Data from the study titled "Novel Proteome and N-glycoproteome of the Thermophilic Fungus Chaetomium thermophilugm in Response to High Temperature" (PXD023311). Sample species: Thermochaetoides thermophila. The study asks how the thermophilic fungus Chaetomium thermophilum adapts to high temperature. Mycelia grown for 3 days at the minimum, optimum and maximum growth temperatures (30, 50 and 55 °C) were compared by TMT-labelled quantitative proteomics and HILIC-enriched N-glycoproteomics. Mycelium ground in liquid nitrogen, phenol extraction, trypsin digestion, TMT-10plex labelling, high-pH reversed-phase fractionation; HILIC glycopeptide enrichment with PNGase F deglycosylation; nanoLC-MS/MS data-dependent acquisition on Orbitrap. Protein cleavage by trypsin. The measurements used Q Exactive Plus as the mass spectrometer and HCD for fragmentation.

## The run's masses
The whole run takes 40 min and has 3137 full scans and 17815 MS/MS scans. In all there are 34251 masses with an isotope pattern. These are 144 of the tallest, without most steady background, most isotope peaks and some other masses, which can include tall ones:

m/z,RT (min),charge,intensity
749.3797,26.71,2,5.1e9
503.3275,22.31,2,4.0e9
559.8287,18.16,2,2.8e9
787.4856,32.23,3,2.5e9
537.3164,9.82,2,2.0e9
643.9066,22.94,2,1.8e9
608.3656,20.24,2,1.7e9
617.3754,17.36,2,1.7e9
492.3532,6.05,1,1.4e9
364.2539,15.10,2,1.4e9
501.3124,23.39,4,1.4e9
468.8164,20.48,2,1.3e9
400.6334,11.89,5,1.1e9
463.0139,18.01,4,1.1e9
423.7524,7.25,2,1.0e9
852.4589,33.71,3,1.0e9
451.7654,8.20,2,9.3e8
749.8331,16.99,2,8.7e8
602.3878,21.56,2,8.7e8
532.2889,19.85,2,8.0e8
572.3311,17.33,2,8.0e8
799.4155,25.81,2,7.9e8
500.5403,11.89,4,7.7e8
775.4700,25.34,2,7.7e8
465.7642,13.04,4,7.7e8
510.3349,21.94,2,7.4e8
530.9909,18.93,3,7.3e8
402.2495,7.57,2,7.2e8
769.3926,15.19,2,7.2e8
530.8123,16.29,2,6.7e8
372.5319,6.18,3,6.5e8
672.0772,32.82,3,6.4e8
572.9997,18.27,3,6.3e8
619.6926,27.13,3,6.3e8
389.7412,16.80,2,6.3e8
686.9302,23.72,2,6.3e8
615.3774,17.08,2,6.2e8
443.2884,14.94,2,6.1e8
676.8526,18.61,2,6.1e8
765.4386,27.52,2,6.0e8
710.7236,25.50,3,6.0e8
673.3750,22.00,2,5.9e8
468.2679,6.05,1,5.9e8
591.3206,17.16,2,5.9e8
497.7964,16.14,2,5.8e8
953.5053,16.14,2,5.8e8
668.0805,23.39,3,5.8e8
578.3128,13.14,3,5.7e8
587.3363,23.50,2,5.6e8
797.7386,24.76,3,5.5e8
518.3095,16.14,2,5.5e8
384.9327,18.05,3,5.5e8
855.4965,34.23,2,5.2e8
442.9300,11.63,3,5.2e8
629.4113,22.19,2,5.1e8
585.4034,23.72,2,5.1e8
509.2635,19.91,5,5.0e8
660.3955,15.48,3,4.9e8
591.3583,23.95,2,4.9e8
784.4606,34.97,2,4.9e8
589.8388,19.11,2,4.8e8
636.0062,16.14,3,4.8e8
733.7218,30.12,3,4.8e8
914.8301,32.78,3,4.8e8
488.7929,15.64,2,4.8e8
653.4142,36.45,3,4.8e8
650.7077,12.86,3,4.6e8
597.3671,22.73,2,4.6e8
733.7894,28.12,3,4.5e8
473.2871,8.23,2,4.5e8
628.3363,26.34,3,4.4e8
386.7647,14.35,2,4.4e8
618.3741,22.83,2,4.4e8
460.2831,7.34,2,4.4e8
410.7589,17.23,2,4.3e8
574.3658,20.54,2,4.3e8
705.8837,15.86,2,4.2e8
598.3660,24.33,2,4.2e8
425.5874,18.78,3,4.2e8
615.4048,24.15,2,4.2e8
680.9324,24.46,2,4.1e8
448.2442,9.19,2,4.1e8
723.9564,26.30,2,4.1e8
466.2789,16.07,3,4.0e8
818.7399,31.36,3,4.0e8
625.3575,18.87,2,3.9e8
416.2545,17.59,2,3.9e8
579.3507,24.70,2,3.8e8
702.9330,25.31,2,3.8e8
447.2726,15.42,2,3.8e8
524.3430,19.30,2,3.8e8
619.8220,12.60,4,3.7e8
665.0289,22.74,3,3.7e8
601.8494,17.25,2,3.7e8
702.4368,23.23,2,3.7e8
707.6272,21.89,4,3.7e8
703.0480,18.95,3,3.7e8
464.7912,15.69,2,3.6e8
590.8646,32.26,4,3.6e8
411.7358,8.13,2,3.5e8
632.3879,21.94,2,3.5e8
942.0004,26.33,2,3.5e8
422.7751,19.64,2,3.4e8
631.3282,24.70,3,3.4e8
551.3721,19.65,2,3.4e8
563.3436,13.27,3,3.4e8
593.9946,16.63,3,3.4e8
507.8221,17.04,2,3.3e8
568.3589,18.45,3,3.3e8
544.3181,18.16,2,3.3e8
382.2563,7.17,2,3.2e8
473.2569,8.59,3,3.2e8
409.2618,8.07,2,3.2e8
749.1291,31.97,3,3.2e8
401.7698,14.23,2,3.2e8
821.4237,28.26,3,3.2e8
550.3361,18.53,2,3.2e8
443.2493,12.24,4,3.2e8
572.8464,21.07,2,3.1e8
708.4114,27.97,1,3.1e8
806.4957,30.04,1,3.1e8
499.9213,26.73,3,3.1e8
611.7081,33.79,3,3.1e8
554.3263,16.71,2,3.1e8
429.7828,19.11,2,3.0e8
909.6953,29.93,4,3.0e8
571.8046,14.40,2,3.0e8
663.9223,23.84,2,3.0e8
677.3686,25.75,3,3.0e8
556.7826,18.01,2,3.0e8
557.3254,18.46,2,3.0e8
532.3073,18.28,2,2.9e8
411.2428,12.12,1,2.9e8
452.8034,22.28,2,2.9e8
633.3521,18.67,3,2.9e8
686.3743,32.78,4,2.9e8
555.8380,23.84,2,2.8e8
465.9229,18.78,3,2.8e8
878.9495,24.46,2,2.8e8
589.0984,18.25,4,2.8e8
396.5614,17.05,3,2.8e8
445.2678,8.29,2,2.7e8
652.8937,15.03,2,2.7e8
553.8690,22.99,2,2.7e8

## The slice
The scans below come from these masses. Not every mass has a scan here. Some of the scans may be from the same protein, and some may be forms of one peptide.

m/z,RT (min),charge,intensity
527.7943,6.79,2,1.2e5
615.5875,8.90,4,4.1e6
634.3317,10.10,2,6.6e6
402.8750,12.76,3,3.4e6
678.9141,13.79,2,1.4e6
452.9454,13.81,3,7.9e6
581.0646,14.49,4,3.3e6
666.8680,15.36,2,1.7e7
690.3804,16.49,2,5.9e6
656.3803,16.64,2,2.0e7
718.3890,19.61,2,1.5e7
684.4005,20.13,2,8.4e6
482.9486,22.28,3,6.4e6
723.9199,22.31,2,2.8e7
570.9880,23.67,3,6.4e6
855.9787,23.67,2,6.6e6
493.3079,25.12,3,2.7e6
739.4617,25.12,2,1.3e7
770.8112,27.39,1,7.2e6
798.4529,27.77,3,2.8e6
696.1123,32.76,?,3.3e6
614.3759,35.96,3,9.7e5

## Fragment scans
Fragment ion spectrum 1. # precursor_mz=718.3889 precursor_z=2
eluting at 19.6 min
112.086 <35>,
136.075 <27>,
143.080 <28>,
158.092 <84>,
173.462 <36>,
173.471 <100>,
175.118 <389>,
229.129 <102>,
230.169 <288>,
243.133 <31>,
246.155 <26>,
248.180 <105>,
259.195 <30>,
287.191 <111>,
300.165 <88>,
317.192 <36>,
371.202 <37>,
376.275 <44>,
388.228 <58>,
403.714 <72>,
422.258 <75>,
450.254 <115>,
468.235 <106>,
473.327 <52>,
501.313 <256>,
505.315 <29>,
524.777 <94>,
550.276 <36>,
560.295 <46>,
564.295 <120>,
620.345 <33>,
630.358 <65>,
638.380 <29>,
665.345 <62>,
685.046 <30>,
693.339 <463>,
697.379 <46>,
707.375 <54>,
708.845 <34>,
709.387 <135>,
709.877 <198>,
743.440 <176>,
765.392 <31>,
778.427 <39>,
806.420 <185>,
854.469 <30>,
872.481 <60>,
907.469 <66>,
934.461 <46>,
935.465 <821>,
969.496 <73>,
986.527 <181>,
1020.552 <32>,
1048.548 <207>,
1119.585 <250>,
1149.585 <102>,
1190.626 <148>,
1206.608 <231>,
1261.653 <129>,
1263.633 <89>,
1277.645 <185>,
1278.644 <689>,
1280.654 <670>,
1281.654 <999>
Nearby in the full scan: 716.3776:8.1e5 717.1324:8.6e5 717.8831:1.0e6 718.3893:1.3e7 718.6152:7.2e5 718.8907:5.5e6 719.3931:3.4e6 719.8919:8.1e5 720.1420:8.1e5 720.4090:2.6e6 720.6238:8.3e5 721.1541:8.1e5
What each peak is: y1 175.118; y2 246.155; y3 317.192; y4 388.228; y5 501.313; y6 630.358; y7 743.440; y8 872.481; y9 986.527; y10 1149.585; b1 287.191; b2 450.254; b3 564.295; b4 693.339; b5 806.420; b6 935.465; b7 1048.548; b8 1119.585; b9 1190.626; b10 1261.653; y1-NH3 158.092; y2-NH3 229.129; y3-NH3 300.165; y4-NH3 371.202; y8-H2O 854.469; y9-NH3 969.496; a1 259.195; a2 422.258; a4 665.345; a5 778.427; a6 907.469; a7 1020.552; precursor-H2O^2 709.387; precursor-NH3^2 709.877; int(AA) 143.080; int(EI) 243.133; R-NH3 immonium 112.086; Y immonium 136.075; intact tag 230.169
Peptide matches:
1. [TMT6plex]-GYNEIEIAAAR, 0.99
Source protein: ER membrane protein complex subunit 2 (CTHT_0066700, G0SGK9, Chaetomium thermophilum)

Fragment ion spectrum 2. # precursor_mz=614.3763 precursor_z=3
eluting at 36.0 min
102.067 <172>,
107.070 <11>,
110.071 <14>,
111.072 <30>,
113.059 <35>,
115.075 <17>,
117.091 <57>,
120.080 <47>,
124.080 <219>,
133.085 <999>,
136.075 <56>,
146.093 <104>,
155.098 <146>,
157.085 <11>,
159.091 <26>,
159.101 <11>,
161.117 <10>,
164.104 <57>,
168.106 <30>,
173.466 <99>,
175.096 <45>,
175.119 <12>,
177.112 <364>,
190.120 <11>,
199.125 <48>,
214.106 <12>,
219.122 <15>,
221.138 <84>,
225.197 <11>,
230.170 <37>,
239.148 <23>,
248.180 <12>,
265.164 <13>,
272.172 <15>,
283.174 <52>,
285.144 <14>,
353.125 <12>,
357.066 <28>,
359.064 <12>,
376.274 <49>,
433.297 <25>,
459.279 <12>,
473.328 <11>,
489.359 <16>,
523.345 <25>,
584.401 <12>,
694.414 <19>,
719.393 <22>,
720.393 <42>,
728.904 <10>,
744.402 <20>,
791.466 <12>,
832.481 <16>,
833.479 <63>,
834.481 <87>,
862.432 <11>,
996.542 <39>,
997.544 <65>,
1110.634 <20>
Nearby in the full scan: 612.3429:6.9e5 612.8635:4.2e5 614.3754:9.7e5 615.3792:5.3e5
What each peak is: -
Peptide matches: no peptide assigned

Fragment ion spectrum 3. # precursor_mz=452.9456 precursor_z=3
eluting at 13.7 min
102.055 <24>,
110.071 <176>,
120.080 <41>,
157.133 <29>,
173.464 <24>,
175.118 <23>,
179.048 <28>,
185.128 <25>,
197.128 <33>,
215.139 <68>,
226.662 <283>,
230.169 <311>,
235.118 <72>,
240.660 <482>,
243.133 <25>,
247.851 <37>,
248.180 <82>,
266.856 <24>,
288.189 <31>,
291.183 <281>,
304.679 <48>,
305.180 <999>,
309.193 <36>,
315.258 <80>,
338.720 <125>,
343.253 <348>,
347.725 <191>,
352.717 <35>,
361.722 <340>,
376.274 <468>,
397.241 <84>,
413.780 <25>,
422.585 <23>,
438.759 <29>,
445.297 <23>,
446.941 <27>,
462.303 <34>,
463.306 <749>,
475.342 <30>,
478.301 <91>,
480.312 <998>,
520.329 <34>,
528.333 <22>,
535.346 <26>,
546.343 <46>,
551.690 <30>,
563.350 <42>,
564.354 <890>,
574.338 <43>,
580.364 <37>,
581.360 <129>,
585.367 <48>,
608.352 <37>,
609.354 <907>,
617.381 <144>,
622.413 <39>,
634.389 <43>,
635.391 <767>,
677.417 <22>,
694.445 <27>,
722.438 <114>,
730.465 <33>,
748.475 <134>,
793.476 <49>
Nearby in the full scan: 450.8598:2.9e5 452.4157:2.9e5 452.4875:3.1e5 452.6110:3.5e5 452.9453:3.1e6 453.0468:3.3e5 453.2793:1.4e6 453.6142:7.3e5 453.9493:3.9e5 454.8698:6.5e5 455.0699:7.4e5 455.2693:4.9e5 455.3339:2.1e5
What each peak is: y1 376.274; y2 463.306; y3 564.354; y4 635.391; y5 748.475; b1 343.253; b2 480.312; b2^2 240.660; b3 609.354; b3^2 305.180; b4 722.438; b4^2 361.722; b5 793.476; b5^2 397.241; y2-H2O 445.297; y3-H2O 546.343; y4-H2O 617.381; y4-H2O^2 309.193; y5-H2O 730.465; b2-H2O 462.303; b4-H2O^2 352.717; b6-H2O^2 438.759; a1 315.258; a3 581.360; a4 694.445; precursor-H2O^3 446.941; int(LA-CO) 157.133; int(LA) 185.128; int(EL-CO) 215.139; int(EL) 243.133; E immonium 102.055; H immonium 110.071; intact tag 230.169
Peptide matches:
1. [TMT6plex]-LHELATSK[TMT6plex], 0.99
Source protein: ER membrane protein complex subunit 2 (CTHT_0066700, G0SGK9, Chaetomium thermophilum)

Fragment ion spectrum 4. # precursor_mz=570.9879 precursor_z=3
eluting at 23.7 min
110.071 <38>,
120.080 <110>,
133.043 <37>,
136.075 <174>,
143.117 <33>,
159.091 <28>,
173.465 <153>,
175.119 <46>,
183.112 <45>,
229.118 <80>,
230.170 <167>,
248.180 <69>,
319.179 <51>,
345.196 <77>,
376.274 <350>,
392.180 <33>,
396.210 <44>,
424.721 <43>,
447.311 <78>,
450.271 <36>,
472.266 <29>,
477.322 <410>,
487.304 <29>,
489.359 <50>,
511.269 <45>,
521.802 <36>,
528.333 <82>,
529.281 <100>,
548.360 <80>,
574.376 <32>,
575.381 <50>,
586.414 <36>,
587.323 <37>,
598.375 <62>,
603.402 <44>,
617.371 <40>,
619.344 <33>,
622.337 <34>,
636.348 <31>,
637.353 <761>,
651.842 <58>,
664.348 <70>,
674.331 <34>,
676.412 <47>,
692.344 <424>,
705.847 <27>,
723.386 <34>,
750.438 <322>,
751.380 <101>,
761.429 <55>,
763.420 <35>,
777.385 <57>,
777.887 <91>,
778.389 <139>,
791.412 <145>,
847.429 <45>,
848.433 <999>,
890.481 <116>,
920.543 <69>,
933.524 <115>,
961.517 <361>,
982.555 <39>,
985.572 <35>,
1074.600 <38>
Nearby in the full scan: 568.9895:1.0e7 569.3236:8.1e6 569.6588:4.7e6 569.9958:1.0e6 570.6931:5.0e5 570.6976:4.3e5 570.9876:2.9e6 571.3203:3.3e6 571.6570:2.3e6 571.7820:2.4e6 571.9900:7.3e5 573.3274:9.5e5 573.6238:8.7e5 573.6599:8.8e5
What each peak is: y1 376.274; y2 477.322; y3 637.353; y3^2 319.179; y4 750.438; y6 920.543; b1 345.196; b3 529.281; b4 692.344; b5 791.412; b6 848.433; b7 961.517; b8 1074.600; y3-H2O 619.344; b3-H2O 511.269; b4-H2O 674.331; a4 664.348; a5 763.420; a7 933.524; C(cam) immonium 133.043; Y immonium 136.075; intact tag 230.170
Peptide matches:
1. [TMT6plex]-DPSYVGIIC[Carbamidomethyl]TK[TMT6plex], 0.99
Source protein: Protein-serine/threonine kinase (CTHT_0013820, G0S1J5, Chaetomium thermophilum)

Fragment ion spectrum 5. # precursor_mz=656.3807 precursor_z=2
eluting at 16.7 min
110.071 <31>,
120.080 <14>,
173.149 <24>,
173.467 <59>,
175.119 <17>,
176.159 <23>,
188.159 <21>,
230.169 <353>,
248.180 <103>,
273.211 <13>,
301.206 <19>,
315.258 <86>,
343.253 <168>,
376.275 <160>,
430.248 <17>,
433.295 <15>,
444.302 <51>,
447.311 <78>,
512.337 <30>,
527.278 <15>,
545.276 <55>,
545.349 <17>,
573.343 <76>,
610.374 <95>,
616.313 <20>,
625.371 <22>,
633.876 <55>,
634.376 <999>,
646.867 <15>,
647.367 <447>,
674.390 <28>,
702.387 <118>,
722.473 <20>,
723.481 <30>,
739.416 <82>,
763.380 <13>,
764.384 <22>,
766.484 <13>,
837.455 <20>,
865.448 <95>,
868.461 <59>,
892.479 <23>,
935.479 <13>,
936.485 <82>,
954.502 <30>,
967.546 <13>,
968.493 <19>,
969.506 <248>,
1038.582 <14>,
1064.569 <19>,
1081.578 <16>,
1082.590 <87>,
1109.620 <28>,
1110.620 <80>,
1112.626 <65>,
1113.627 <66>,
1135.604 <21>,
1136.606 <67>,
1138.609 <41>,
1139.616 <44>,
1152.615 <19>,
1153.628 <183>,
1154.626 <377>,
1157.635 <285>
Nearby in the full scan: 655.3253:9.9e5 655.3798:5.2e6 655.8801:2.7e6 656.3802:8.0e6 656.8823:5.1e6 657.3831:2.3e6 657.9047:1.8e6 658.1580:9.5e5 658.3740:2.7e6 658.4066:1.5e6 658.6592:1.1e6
What each peak is: y1 376.275; y2 447.311; y3 610.374; y4 739.416; y5 868.461; y6 969.506; b1 343.253; b2 444.302; b3 573.343; b4 702.387; b5 865.448; b6 936.485; a1 315.258; a3 545.349; a4 674.390; a5 837.455; intact tag 230.169
Peptide matches:
1. [TMT6plex]-ITEEYAK[TMT6plex], 0.99
Source protein: ubiquitinyl hydrolase 1 (CTHT_0001060, G0RYY9, Chaetomium thermophilum)

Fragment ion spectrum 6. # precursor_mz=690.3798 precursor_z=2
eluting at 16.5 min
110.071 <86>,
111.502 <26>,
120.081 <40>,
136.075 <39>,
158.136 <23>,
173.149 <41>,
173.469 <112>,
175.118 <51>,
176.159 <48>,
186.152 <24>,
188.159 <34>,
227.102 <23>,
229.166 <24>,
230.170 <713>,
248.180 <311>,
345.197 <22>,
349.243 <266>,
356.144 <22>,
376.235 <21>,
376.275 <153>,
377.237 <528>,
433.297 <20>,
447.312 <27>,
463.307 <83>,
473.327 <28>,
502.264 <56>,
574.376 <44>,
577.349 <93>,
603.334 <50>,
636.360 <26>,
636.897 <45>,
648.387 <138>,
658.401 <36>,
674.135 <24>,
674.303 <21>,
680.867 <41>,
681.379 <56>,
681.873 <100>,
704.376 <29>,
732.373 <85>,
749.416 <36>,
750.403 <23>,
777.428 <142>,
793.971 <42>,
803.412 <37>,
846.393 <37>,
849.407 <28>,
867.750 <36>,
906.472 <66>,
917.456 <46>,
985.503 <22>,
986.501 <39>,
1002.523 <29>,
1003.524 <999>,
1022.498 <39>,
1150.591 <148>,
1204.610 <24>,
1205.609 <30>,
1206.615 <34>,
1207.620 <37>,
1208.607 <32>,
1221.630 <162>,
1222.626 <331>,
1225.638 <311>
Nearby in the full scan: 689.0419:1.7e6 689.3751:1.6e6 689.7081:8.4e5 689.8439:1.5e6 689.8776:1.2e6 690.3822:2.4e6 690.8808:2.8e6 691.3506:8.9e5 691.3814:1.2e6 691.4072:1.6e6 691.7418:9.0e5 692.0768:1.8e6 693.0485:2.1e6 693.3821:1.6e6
What each peak is: y1 376.275; y2 463.307; y3 577.349; y4 648.387; y5 777.428; y6 906.472; y7 1003.524; y7^2 502.264; b1 377.237; b3 603.334; b4 732.373; b5 803.412; b6 917.456; y7-NH3 986.501; a1 349.243; a4 704.376; precursor-H2O^2 681.379; precursor-NH3^2 681.873; int(PE) 227.102; int(PEE) 356.144; F immonium 120.081; intact tag 230.170
Peptide matches:
1. [TMT6plex]-FPEEANSK[TMT6plex], 0.99
Source protein: ubiquitinyl hydrolase 1 (CTHT_0001060, G0RYY9, Chaetomium thermophilum)

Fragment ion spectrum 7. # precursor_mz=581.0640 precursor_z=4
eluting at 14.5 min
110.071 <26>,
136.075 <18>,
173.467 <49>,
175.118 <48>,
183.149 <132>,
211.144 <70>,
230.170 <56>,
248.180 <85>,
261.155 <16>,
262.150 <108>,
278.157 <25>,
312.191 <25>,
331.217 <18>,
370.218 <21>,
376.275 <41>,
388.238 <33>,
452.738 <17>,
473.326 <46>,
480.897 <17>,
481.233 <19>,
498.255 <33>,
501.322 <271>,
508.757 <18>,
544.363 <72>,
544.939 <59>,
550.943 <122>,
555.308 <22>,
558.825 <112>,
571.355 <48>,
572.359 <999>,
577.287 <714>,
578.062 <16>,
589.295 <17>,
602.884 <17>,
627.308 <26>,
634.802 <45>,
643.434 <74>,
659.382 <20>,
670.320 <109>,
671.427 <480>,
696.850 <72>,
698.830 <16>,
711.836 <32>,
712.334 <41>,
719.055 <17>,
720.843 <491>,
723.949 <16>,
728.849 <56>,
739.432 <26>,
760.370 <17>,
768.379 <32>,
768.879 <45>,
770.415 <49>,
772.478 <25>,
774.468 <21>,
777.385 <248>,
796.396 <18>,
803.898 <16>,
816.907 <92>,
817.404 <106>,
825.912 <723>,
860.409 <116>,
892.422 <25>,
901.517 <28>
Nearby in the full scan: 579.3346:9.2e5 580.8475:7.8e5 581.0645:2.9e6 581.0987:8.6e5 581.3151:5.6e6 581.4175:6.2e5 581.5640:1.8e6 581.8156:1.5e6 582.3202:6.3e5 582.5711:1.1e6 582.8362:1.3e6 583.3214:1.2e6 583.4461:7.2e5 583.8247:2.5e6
What each peak is: y1 175.118; y2 262.150; y5 589.295; y8 860.409; y9^2 508.757; y10^2 577.287; y11^2 634.802; y12^2 670.320; y13^2 720.843; y13^3 480.897; y14^2 777.385; y15^2 825.912; y15^3 550.943; b1 331.217; b2 388.238; b3 501.322; b4 572.359; b5 671.427; y13-H2O^2 711.836; y13-NH3^2 712.334; y14-H2O^2 768.379; y14-NH3^2 768.879; y15-H2O^2 816.907; y15-NH3^2 817.404; a3 473.326; a4 544.363; a5 643.434; int(PL-CO) 183.149; int(PL) 211.144; int(PLT) 312.191; int(PLTAD) 498.255; H immonium 110.071; intact tag 230.170; y13^3 isotope 481.233
Peptide matches:
1. [TMT6plex]-TGLAVPLTADHRPSSPTESR, 0.99
Source protein: PPM-type phosphatase domain-containing protein (CTHT_0006930, G0RYJ6, Chaetomium thermophilum)

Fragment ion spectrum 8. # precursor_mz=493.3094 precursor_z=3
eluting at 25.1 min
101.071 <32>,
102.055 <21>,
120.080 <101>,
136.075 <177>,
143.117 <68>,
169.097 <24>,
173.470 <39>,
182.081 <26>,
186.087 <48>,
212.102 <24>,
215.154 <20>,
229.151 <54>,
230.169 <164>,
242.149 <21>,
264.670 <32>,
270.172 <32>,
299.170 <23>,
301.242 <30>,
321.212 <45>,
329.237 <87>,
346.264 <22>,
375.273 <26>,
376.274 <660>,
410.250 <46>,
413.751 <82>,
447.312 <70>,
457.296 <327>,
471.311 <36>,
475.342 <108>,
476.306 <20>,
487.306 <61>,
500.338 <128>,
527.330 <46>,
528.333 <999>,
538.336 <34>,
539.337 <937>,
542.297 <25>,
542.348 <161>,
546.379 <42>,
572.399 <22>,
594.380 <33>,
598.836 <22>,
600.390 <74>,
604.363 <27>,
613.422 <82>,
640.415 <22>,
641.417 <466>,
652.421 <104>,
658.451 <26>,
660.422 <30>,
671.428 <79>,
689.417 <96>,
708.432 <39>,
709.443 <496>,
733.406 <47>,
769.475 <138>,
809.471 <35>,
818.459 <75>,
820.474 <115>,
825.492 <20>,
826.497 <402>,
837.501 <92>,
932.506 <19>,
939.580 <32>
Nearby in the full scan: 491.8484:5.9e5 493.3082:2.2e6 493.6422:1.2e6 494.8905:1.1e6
What each peak is: y1 376.274; y2 539.337; y2^2 270.172; y3 652.421; y4 709.443; y5 837.501; b1 329.237; b2 457.296; b3 528.333; b4 641.417; b5 769.475; b6 826.497; b7 939.580; y5-NH3 820.474; b6-NH3 809.471; a1 301.242; a3 500.338; a4 613.422; precursor-H2O^3 487.306; int(QG) 186.087; int(LQ) 242.149; int(LQG) 299.170; Q immonium 101.071; Y immonium 136.075; intact tag 230.169
Peptide matches:
1. [TMT6plex]-VQALQGLYK[TMT6plex], 0.99
Source protein: ER membrane protein complex subunit 2 (CTHT_0066700, G0SGK9, Chaetomium thermophilum)

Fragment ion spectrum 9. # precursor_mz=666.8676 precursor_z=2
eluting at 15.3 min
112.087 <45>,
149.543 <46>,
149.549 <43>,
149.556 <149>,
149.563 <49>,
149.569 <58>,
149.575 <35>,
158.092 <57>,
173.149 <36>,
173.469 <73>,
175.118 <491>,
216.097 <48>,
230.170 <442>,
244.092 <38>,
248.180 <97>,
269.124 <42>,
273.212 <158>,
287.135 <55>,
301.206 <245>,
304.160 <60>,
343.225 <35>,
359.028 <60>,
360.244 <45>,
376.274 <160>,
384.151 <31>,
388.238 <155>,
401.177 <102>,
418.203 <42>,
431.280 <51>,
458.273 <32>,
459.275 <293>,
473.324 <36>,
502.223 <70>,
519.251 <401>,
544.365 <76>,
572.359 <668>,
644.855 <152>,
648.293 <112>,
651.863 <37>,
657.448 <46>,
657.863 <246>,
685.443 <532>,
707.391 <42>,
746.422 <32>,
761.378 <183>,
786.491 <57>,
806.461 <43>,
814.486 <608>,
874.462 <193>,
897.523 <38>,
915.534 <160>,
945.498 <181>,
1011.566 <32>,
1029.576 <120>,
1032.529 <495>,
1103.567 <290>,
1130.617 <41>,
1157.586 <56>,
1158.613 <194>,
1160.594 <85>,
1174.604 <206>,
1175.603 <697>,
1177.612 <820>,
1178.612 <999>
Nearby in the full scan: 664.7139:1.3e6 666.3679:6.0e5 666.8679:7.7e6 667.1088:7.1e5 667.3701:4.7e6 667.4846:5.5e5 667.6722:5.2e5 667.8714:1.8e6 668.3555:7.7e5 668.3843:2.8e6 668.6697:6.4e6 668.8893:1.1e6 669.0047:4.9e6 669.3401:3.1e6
What each peak is: y1 175.118; y2 304.160; y3 418.203; y4 519.251; y5 648.293; y6 761.378; y7 874.462; y8 945.498; y9 1032.529; b1 301.206; b2 388.238; b3 459.275; b4 572.359; b5 685.443; b6 814.486; b7 915.534; b8 1029.576; b9 1158.613; y1-NH3 158.092; y2-NH3 287.135; y3-NH3 401.177; y4-NH3 502.223; b7-H2O 897.523; b8-H2O 1011.566; a1 273.212; a2 360.244; a3 431.280; a4 544.365; a5 657.448; a6 786.491; a9 1130.617; precursor-H2O^2 657.863; int(TN) 216.097; int(NE) 244.092; R-NH3 immonium 112.087; intact tag 230.170
Peptide matches:
1. [TMT6plex]-ASALIETNER, 0.99
Source protein: Eukaryotic translation initiation factor 3 subunit C (NIP1, G0SFL2, Chaetomium thermophilum)

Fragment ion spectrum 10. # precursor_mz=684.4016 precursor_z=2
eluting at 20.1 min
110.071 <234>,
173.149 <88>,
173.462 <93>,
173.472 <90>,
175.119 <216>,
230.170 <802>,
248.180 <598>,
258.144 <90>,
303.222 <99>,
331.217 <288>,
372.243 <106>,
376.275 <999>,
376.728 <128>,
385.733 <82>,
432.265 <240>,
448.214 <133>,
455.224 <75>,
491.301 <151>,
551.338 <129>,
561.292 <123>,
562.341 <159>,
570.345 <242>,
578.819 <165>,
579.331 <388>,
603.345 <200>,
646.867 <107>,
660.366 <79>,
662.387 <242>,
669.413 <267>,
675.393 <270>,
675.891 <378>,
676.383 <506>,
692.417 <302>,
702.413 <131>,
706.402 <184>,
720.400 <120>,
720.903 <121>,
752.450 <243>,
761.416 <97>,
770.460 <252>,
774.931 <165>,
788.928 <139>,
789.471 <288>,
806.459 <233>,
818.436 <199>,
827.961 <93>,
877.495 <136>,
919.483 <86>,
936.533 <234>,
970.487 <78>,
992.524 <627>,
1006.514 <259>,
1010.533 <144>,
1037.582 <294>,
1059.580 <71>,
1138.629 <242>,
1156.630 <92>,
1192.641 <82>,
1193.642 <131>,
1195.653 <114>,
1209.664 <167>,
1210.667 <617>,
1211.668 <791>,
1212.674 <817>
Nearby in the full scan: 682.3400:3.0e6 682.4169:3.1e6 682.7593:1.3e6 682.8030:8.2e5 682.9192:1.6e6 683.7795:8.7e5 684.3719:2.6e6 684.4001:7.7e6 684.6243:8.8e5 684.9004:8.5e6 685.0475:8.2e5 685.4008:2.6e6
What each peak is: y1 376.275; y2 491.301; y3 562.341; y4 676.383; y5 789.471; y6 936.533; y7 1037.582; b1 331.217; b2 432.265; b3 579.331; b4 692.417; b5 806.459; b6 877.495; b7 992.524; a1 303.222; a3 551.338; precursor-H2O^2 675.393; precursor-NH3^2 675.891; intact tag 230.170
Peptide matches:
1. [TMT6plex]-TTFLNADK[TMT6plex], 0.99
Source protein: Probable dipeptidyl-aminopeptidase B (CTHT_0021920, G0S3Y9, Chaetomium thermophilum)

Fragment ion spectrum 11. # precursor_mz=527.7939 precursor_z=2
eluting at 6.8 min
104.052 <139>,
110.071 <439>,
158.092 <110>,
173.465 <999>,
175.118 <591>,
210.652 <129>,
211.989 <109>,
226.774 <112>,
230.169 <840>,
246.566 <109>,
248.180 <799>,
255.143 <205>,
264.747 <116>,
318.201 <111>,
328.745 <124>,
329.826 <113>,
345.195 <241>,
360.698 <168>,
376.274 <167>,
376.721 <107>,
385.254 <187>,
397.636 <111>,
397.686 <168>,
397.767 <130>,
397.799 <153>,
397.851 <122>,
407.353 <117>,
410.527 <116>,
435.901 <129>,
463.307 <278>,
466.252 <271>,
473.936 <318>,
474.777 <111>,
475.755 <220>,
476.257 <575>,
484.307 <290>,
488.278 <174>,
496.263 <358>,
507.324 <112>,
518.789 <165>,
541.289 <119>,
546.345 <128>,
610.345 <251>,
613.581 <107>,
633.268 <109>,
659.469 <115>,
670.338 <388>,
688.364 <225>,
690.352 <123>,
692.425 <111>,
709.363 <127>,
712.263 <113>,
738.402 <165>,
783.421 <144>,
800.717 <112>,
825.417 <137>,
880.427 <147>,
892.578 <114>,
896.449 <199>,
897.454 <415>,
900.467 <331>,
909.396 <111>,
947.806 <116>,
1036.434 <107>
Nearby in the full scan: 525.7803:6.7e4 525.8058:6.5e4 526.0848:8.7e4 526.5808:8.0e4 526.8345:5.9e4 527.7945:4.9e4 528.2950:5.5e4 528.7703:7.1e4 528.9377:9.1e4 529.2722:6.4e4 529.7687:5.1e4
What each peak is: y1 175.118; y3 385.254; y6 688.364; b3 541.289; b4 670.338; b5 783.421; y1-NH3 158.092; y2-NH3 255.143; precursor-H2O^2 518.789; H immonium 110.071; intact tag 230.169
Peptide matches:
1. [TMT6plex]-HSSELPR, 0.65
Source protein: Acyl-CoA thioesterase-like protein (CTHT_0014910, G0S1V0, Chaetomium thermophilum), if the peptide is right

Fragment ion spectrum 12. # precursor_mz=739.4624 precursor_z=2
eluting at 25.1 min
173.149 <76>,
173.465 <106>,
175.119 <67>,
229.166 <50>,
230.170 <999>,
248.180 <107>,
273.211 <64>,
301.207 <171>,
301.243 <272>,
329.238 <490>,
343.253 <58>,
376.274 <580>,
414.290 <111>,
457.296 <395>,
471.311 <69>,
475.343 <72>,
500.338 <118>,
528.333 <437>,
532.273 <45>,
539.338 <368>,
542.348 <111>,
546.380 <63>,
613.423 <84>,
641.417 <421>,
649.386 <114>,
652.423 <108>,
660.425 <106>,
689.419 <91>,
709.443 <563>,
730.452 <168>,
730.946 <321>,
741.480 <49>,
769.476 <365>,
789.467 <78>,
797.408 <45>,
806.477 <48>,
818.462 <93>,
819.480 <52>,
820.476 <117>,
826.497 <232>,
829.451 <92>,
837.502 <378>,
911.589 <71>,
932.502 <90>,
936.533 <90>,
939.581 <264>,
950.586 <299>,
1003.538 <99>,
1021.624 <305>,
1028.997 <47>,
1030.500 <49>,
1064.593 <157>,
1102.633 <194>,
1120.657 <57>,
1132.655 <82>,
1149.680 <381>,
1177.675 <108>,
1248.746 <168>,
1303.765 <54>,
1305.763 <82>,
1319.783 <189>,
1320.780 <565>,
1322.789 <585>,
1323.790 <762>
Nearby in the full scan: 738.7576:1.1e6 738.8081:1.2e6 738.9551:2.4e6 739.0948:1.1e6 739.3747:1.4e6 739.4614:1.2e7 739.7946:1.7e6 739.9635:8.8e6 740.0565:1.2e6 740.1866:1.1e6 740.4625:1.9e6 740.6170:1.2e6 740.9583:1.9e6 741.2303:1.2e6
Same neutral mass as scan 8, in a different charge state and at about the same time. Shared peaks include that scan's b5, b6, b7, y1, y2, y3, y4 and y5.
What each peak is: y1 376.274; y2 539.338; y3 652.423; y4 709.443; y5 837.502; y6 950.586; y7 1021.624; y8 1149.680; b1 329.238; b2 457.296; b3 528.333; b4 641.417; b5 769.476; b6 826.497; b7 939.581; y5-NH3 820.476; y8-NH3 1132.655; a1 301.243; a3 500.338; a4 613.423; a5 741.480; a7 911.589; precursor-H2O^2 730.452; precursor-NH3^2 730.946; intact tag 230.170
Peptide matches:
1. [TMT6plex]-VQALQGLYK[TMT6plex], 0.99
Source protein: ER membrane protein complex subunit 2 (CTHT_0066700, G0SGK9, Chaetomium thermophilum)

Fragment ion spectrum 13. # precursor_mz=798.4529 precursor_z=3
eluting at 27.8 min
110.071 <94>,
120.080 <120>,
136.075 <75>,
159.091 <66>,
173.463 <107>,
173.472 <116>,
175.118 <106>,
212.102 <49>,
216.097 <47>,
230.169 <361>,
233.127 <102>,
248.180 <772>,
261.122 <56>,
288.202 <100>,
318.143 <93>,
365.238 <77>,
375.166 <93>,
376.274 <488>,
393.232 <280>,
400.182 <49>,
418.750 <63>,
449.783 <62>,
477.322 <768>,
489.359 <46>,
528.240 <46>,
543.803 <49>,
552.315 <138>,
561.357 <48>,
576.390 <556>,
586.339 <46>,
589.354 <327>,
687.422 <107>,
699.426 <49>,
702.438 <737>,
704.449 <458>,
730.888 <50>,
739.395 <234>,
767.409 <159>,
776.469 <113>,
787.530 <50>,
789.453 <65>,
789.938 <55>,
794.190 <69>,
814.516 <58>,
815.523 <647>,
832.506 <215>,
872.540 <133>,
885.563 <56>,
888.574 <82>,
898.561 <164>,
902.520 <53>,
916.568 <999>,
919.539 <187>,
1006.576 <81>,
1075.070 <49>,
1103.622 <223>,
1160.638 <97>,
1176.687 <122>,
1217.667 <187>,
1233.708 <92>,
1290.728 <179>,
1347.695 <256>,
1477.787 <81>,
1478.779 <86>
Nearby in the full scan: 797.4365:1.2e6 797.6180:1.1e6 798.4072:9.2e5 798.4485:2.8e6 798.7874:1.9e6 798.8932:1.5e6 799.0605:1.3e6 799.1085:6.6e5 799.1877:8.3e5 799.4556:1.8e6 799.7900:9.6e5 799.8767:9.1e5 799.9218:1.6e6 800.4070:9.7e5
What each peak is: y1 376.274; y2 477.322; y3 576.390; y4 704.449; y5 832.506; y6 919.539; y7 1006.576; y8 1103.622; y8^2 552.315; y9 1160.638; y10 1217.667; y12 1477.787; y12^2 739.395; b1 393.232; b3 589.354; b4 702.438; b5 815.523; b6 916.568; b8 1176.687; b9 1233.708; b10 1290.728; y4-NH3 687.422; y6-NH3 902.520; y8-NH3^2 543.803; y12-NH3^2 730.888; b6-H2O 898.561; a1 365.238; a3 561.357; a5 787.530; a6 888.574; int(GGP) 212.102; int(SQ) 216.097; int(PY-CO) 233.127; int(PY) 261.122; int(PYG) 318.143; int(PYGG) 375.166; int(PSSQ) 400.182; int(PSSQQ) 528.240; Y immonium 136.075; intact tag 230.169; y12 isotope 1478.779
Peptide matches:
1. [TMT6plex]-YPVLLTPYGGPSSQQVTK[TMT6plex], 0.99
Source protein: Probable dipeptidyl-aminopeptidase B (CTHT_0021920, G0S3Y9, Chaetomium thermophilum)

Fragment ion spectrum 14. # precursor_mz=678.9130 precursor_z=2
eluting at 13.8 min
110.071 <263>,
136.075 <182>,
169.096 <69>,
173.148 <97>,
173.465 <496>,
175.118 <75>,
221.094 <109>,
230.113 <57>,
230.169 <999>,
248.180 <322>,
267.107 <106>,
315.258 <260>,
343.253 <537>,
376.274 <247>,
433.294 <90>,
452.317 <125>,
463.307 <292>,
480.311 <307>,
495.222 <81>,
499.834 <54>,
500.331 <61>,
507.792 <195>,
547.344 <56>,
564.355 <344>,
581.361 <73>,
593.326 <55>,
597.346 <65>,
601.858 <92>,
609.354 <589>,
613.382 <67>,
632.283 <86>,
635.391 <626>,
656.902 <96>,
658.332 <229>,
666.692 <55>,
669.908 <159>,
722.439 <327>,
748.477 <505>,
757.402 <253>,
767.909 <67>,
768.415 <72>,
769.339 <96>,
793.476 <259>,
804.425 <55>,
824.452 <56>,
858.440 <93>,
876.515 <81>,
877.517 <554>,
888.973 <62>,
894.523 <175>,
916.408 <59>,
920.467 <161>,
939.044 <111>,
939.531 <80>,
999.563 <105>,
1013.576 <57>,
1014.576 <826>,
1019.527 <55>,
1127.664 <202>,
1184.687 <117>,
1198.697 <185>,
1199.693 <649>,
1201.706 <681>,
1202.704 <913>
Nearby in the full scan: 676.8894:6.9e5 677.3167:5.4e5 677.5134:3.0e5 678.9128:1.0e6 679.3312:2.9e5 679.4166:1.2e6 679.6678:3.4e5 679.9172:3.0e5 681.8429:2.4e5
Same neutral mass as scan 3, at another charge and at about the same time. Recurring here: that scan's b3, b4, b5, y1, y2, y3, y4 and y5.
What each peak is: y1 376.274; y2 463.307; y3 564.355; y4 635.391; y5 748.477; y6 877.517; y7 1014.576; y7^2 507.792; b1 343.253; b2 480.311; b3 609.354; b4 722.439; b5 793.476; b6 894.523; b6-H2O 876.515; a1 315.258; a2 452.317; a3 581.361; precursor-H2O^2 669.908; int(HE) 267.107; H immonium 110.071; intact tag 230.169
Peptide matches:
1. [TMT6plex]-LHELATSK[TMT6plex], 0.99
Source protein: ER membrane protein complex subunit 2 (CTHT_0066700, G0SGK9, Chaetomium thermophilum)

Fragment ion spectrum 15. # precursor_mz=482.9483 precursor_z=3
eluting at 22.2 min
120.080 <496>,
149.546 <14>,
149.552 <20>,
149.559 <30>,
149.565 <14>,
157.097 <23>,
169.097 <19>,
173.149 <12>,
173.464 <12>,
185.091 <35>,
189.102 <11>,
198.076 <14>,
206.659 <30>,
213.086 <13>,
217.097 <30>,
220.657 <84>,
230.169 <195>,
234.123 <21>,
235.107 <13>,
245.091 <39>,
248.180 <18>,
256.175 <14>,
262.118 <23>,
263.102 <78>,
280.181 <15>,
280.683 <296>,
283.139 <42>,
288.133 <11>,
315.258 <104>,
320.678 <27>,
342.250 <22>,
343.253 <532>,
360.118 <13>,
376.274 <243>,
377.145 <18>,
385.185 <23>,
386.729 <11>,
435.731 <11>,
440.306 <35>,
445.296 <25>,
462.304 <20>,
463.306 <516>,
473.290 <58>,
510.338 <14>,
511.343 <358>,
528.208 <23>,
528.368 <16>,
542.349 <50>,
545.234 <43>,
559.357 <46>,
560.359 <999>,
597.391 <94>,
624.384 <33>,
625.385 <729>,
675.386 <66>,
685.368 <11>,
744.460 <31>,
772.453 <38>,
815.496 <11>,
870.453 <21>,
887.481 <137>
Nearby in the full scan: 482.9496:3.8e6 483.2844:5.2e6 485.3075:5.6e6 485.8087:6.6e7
What each peak is: y1 376.274; y2 463.306; y3 560.359; y3^2 280.683; y4 675.386; b1 343.253; b2 440.306; b3 511.343; b4 625.385; b5 772.453; b6 887.481; y2-H2O 445.296; y3-H2O 542.349; b6-NH3 870.453; a1 315.258; a4 597.391; a5 744.460; int(PS-CO) 157.097; int(PA) 169.097; int(PS) 185.091; int(DP) 213.086; int(NF-CO) 234.123; int(FD-CO) 235.107; int(NF) 262.118; int(FD) 263.102; int(PAN) 283.139; int(NFD) 377.145; int(PANFD) 545.234; F immonium 120.080; intact tag 230.169
Peptide matches:
1. [TMT6plex]-LPANFDPSK[TMT6plex], 0.99
Source protein: Probable dipeptidyl-aminopeptidase B (CTHT_0021920, G0S3Y9, Chaetomium thermophilum)

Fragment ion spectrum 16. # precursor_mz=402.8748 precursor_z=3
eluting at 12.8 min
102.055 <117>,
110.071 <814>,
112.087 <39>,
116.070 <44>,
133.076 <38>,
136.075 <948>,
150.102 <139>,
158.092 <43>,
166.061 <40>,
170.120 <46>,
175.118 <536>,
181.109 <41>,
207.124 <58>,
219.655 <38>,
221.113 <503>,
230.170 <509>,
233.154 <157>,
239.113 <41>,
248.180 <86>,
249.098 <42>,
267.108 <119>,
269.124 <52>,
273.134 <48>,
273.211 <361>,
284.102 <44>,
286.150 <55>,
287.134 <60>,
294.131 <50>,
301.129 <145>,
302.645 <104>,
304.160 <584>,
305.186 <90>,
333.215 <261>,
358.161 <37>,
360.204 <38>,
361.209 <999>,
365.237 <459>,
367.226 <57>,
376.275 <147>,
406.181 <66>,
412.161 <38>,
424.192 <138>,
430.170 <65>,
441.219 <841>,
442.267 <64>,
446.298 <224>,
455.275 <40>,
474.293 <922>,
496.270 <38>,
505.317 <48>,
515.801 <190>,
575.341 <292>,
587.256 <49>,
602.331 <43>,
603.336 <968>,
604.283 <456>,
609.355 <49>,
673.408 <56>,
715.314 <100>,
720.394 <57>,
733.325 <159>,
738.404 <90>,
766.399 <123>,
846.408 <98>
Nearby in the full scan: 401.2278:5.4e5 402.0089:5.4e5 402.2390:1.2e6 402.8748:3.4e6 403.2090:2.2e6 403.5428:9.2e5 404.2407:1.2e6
What each peak is: y1 175.118; y2 304.160; y3 441.219; y3^2 221.113; y4 604.283; y4^2 302.645; y5 733.325; y6 846.408; b1 361.209; b2 474.293; b3 603.336; b4 766.399; y1-NH3 158.092; y2-H2O 286.150; y2-NH3 287.134; y3-NH3 424.192; y4-NH3 587.256; y4-NH3^2 294.131; y5-H2O 715.314; y5-H2O^2 358.161; a1 333.215; a2 446.298; a3 575.341; a4 738.404; int(HE-CO) 239.113; int(HE-H2O) 249.098; int(HE) 267.108; int(YH-CO) 273.134; int(YH) 301.129; int(EYH-H2O) 412.161; int(EYH) 430.170; E immonium 102.055; H immonium 110.071; R-NH3 immonium 112.087; Y immonium 136.075; intact tag 230.170
Peptide matches:
1. [TMT6plex]-MLEYHER, 0.99
Source protein: Eukaryotic translation initiation factor 3 subunit C (NIP1, G0SFL2, Chaetomium thermophilum)

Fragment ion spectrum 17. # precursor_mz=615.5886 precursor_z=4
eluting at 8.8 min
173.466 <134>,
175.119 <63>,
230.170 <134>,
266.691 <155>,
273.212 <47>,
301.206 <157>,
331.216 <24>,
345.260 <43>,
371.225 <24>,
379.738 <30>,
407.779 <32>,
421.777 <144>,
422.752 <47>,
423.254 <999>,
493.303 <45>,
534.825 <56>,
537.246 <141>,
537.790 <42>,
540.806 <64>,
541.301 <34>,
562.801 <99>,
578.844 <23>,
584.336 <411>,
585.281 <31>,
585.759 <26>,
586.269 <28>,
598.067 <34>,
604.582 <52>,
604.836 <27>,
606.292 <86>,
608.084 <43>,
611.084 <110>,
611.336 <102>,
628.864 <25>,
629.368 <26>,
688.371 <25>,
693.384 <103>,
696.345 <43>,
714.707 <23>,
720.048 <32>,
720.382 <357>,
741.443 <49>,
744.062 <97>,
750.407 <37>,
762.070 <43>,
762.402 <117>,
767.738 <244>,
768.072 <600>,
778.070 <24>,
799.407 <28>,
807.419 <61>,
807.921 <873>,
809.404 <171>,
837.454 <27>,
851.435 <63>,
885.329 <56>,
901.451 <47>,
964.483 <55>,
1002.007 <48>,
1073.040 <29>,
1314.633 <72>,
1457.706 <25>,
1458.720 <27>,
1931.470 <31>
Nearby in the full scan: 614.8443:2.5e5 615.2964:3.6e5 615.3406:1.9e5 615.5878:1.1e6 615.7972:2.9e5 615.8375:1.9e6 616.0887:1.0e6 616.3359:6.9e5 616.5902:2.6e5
What each peak is: y1 175.119; y2^2 266.691; y3^2 331.216; y4^2 379.738; y5^2 423.254; y7^2 537.790; y10^2 696.345; y12^2 809.404; y15^3 720.382; b1 301.206; b4^2 421.777; b6^2 534.825; b8^2 628.864; b9^2 693.384; b10^2 750.407; b11^2 807.921; b12^2 851.435; b14^2 964.483; y4-NH3 741.443; y4-NH3^2 371.225; b11-NH3^2 799.407; a1 273.212; precursor-H2O^4 611.084; precursor-NH3^4 611.336; intact tag 230.170; b8^2 isotope 629.368
Peptide matches:
1. [TMT6plex]-APSK[TMT6plex]PESTENDSPEK[TMT6plex]R, 0.99
Source protein: Putative Ap-1-like transcription factor (CTHT_0041340, G0SA83, Chaetomium thermophilum)

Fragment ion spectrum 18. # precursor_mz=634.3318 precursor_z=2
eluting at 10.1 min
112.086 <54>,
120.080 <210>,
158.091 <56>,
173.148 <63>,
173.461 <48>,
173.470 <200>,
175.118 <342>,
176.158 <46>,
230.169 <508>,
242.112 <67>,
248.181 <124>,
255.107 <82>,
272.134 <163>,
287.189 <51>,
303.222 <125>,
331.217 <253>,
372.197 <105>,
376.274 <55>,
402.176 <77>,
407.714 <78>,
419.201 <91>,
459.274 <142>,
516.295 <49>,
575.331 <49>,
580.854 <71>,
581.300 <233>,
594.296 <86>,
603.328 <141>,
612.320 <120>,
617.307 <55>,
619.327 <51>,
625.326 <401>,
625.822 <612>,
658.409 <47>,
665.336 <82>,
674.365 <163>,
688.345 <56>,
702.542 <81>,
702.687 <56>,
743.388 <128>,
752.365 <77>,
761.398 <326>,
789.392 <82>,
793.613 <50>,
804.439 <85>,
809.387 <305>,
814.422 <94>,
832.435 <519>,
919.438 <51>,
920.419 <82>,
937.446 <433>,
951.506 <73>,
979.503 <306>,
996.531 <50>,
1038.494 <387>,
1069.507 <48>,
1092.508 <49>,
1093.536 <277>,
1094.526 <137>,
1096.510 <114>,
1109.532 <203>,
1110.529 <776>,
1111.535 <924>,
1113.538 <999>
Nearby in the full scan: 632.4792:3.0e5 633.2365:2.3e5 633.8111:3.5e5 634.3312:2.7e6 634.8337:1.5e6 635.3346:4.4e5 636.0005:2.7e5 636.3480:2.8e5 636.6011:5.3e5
What each peak is: y1 175.118; y5 594.296; y6 665.336; y7 752.365; y8 809.387; y9 937.446; b1 331.217; b2 459.274; b3 516.295; b4 603.328; b5 674.365; b6 761.398; b7 832.435; b8 979.503; b9 1093.536; y1-NH3 158.091; y2-NH3 272.134; y3-NH3 419.201; y9-H2O 919.438; y9-NH3 920.419; b6-H2O 743.388; b7-H2O 814.422; a1 303.222; a4 575.331; a7 804.439; a8 951.506; precursor-H2O^2 625.326; precursor-NH3^2 625.822; R-NH3 immonium 112.086; F immonium 120.080; intact tag 230.169
Peptide matches:
1. [TMT6plex]-TQGSASAFNR, 0.99
Source protein: Eukaryotic translation initiation factor 3 subunit C (NIP1, G0SFL2, Chaetomium thermophilum)

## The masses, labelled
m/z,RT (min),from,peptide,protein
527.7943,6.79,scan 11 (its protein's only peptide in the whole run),[TMT6plex]-HSSELPR (uncertain),"Acyl-CoA thioesterase-like protein (G0S1V0), if the peptide is right (rests on one peptide)"
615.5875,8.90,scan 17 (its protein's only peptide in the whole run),[TMT6plex]-APSK[TMT6plex]PESTENDSPEK[TMT6plex]R,Putative Ap-1-like transcription factor (G0SA83) (rests on one peptide)
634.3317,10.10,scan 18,[TMT6plex]-TQGSASAFNR,NIP1
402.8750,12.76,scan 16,[TMT6plex]-MLEYHER,NIP1
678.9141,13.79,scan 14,[TMT6plex]-LHELATSK[TMT6plex],ER membrane protein complex subunit 2 (G0SGK9)
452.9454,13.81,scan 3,[TMT6plex]-LHELATSK[TMT6plex],ER membrane protein complex subunit 2 (G0SGK9)
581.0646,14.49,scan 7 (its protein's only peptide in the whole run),[TMT6plex]-TGLAVPLTADHRPSSPTESR,PPM-type phosphatase domain-containing protein (G0RYJ6) (rests on one peptide)
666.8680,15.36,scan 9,[TMT6plex]-ASALIETNER,NIP1
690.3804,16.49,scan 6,[TMT6plex]-FPEEANSK[TMT6plex],ubiquitinyl hydrolase 1 (G0RYY9)
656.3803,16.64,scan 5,[TMT6plex]-ITEEYAK[TMT6plex],ubiquitinyl hydrolase 1 (G0RYY9)
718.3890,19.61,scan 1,[TMT6plex]-GYNEIEIAAAR,ER membrane protein complex subunit 2 (G0SGK9)
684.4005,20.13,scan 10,[TMT6plex]-TTFLNADK[TMT6plex],Probable dipeptidyl-aminopeptidase B (G0S3Y9)
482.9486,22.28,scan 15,[TMT6plex]-LPANFDPSK[TMT6plex],Probable dipeptidyl-aminopeptidase B (G0S3Y9)
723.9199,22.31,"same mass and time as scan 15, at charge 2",[TMT6plex]-LPANFDPSK[TMT6plex],Probable dipeptidyl-aminopeptidase B (G0S3Y9)
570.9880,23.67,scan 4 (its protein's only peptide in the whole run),[TMT6plex]-DPSYVGIIC[Carbamidomethyl]TK[TMT6plex],Protein-serine/threonine kinase (G0S1J5) (rests on one peptide)
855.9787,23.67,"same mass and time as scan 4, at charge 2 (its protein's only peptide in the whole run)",[TMT6plex]-DPSYVGIIC[Carbamidomethyl]TK[TMT6plex],Protein-serine/threonine kinase (G0S1J5) (rests on one peptide)
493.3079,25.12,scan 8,[TMT6plex]-VQALQGLYK[TMT6plex],ER membrane protein complex subunit 2 (G0SGK9)
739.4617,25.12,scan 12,[TMT6plex]-VQALQGLYK[TMT6plex],ER membrane protein complex subunit 2 (G0SGK9)
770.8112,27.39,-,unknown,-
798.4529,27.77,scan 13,[TMT6plex]-YPVLLTPYGGPSSQQVTK[TMT6plex],Probable dipeptidyl-aminopeptidase B (G0S3Y9)
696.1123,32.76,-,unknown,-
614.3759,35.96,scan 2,unknown,-

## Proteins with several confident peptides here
- Scans 1, 3, 8, 12 and 14: 3 peptides of ER membrane protein complex subunit 2 (CTHT_0066700, G0SGK9, Chaetomium thermophilum). These scans cover residues 81-89, 277-284 and 301-311 of its 323 residues.
- Scans 5 and 6: 2 peptides of ubiquitinyl hydrolase 1 (CTHT_0001060, G0RYY9, Chaetomium thermophilum). These scans cover residues 227-233 and 430-437 of its 658 residues.
- Scans 9, 16 and 18: 3 peptides of Eukaryotic translation initiation factor 3 subunit C (NIP1, G0SFL2, Chaetomium thermophilum). These scans cover residues 653-659, 796-805 and 811-820 of its 866 residues.
- Scans 10, 13 and 15: 3 peptides of Probable dipeptidyl-aminopeptidase B (CTHT_0021920, G0S3Y9, Chaetomium thermophilum). These scans cover residues 85-92, 534-542 and 544-561 of its 796 residues.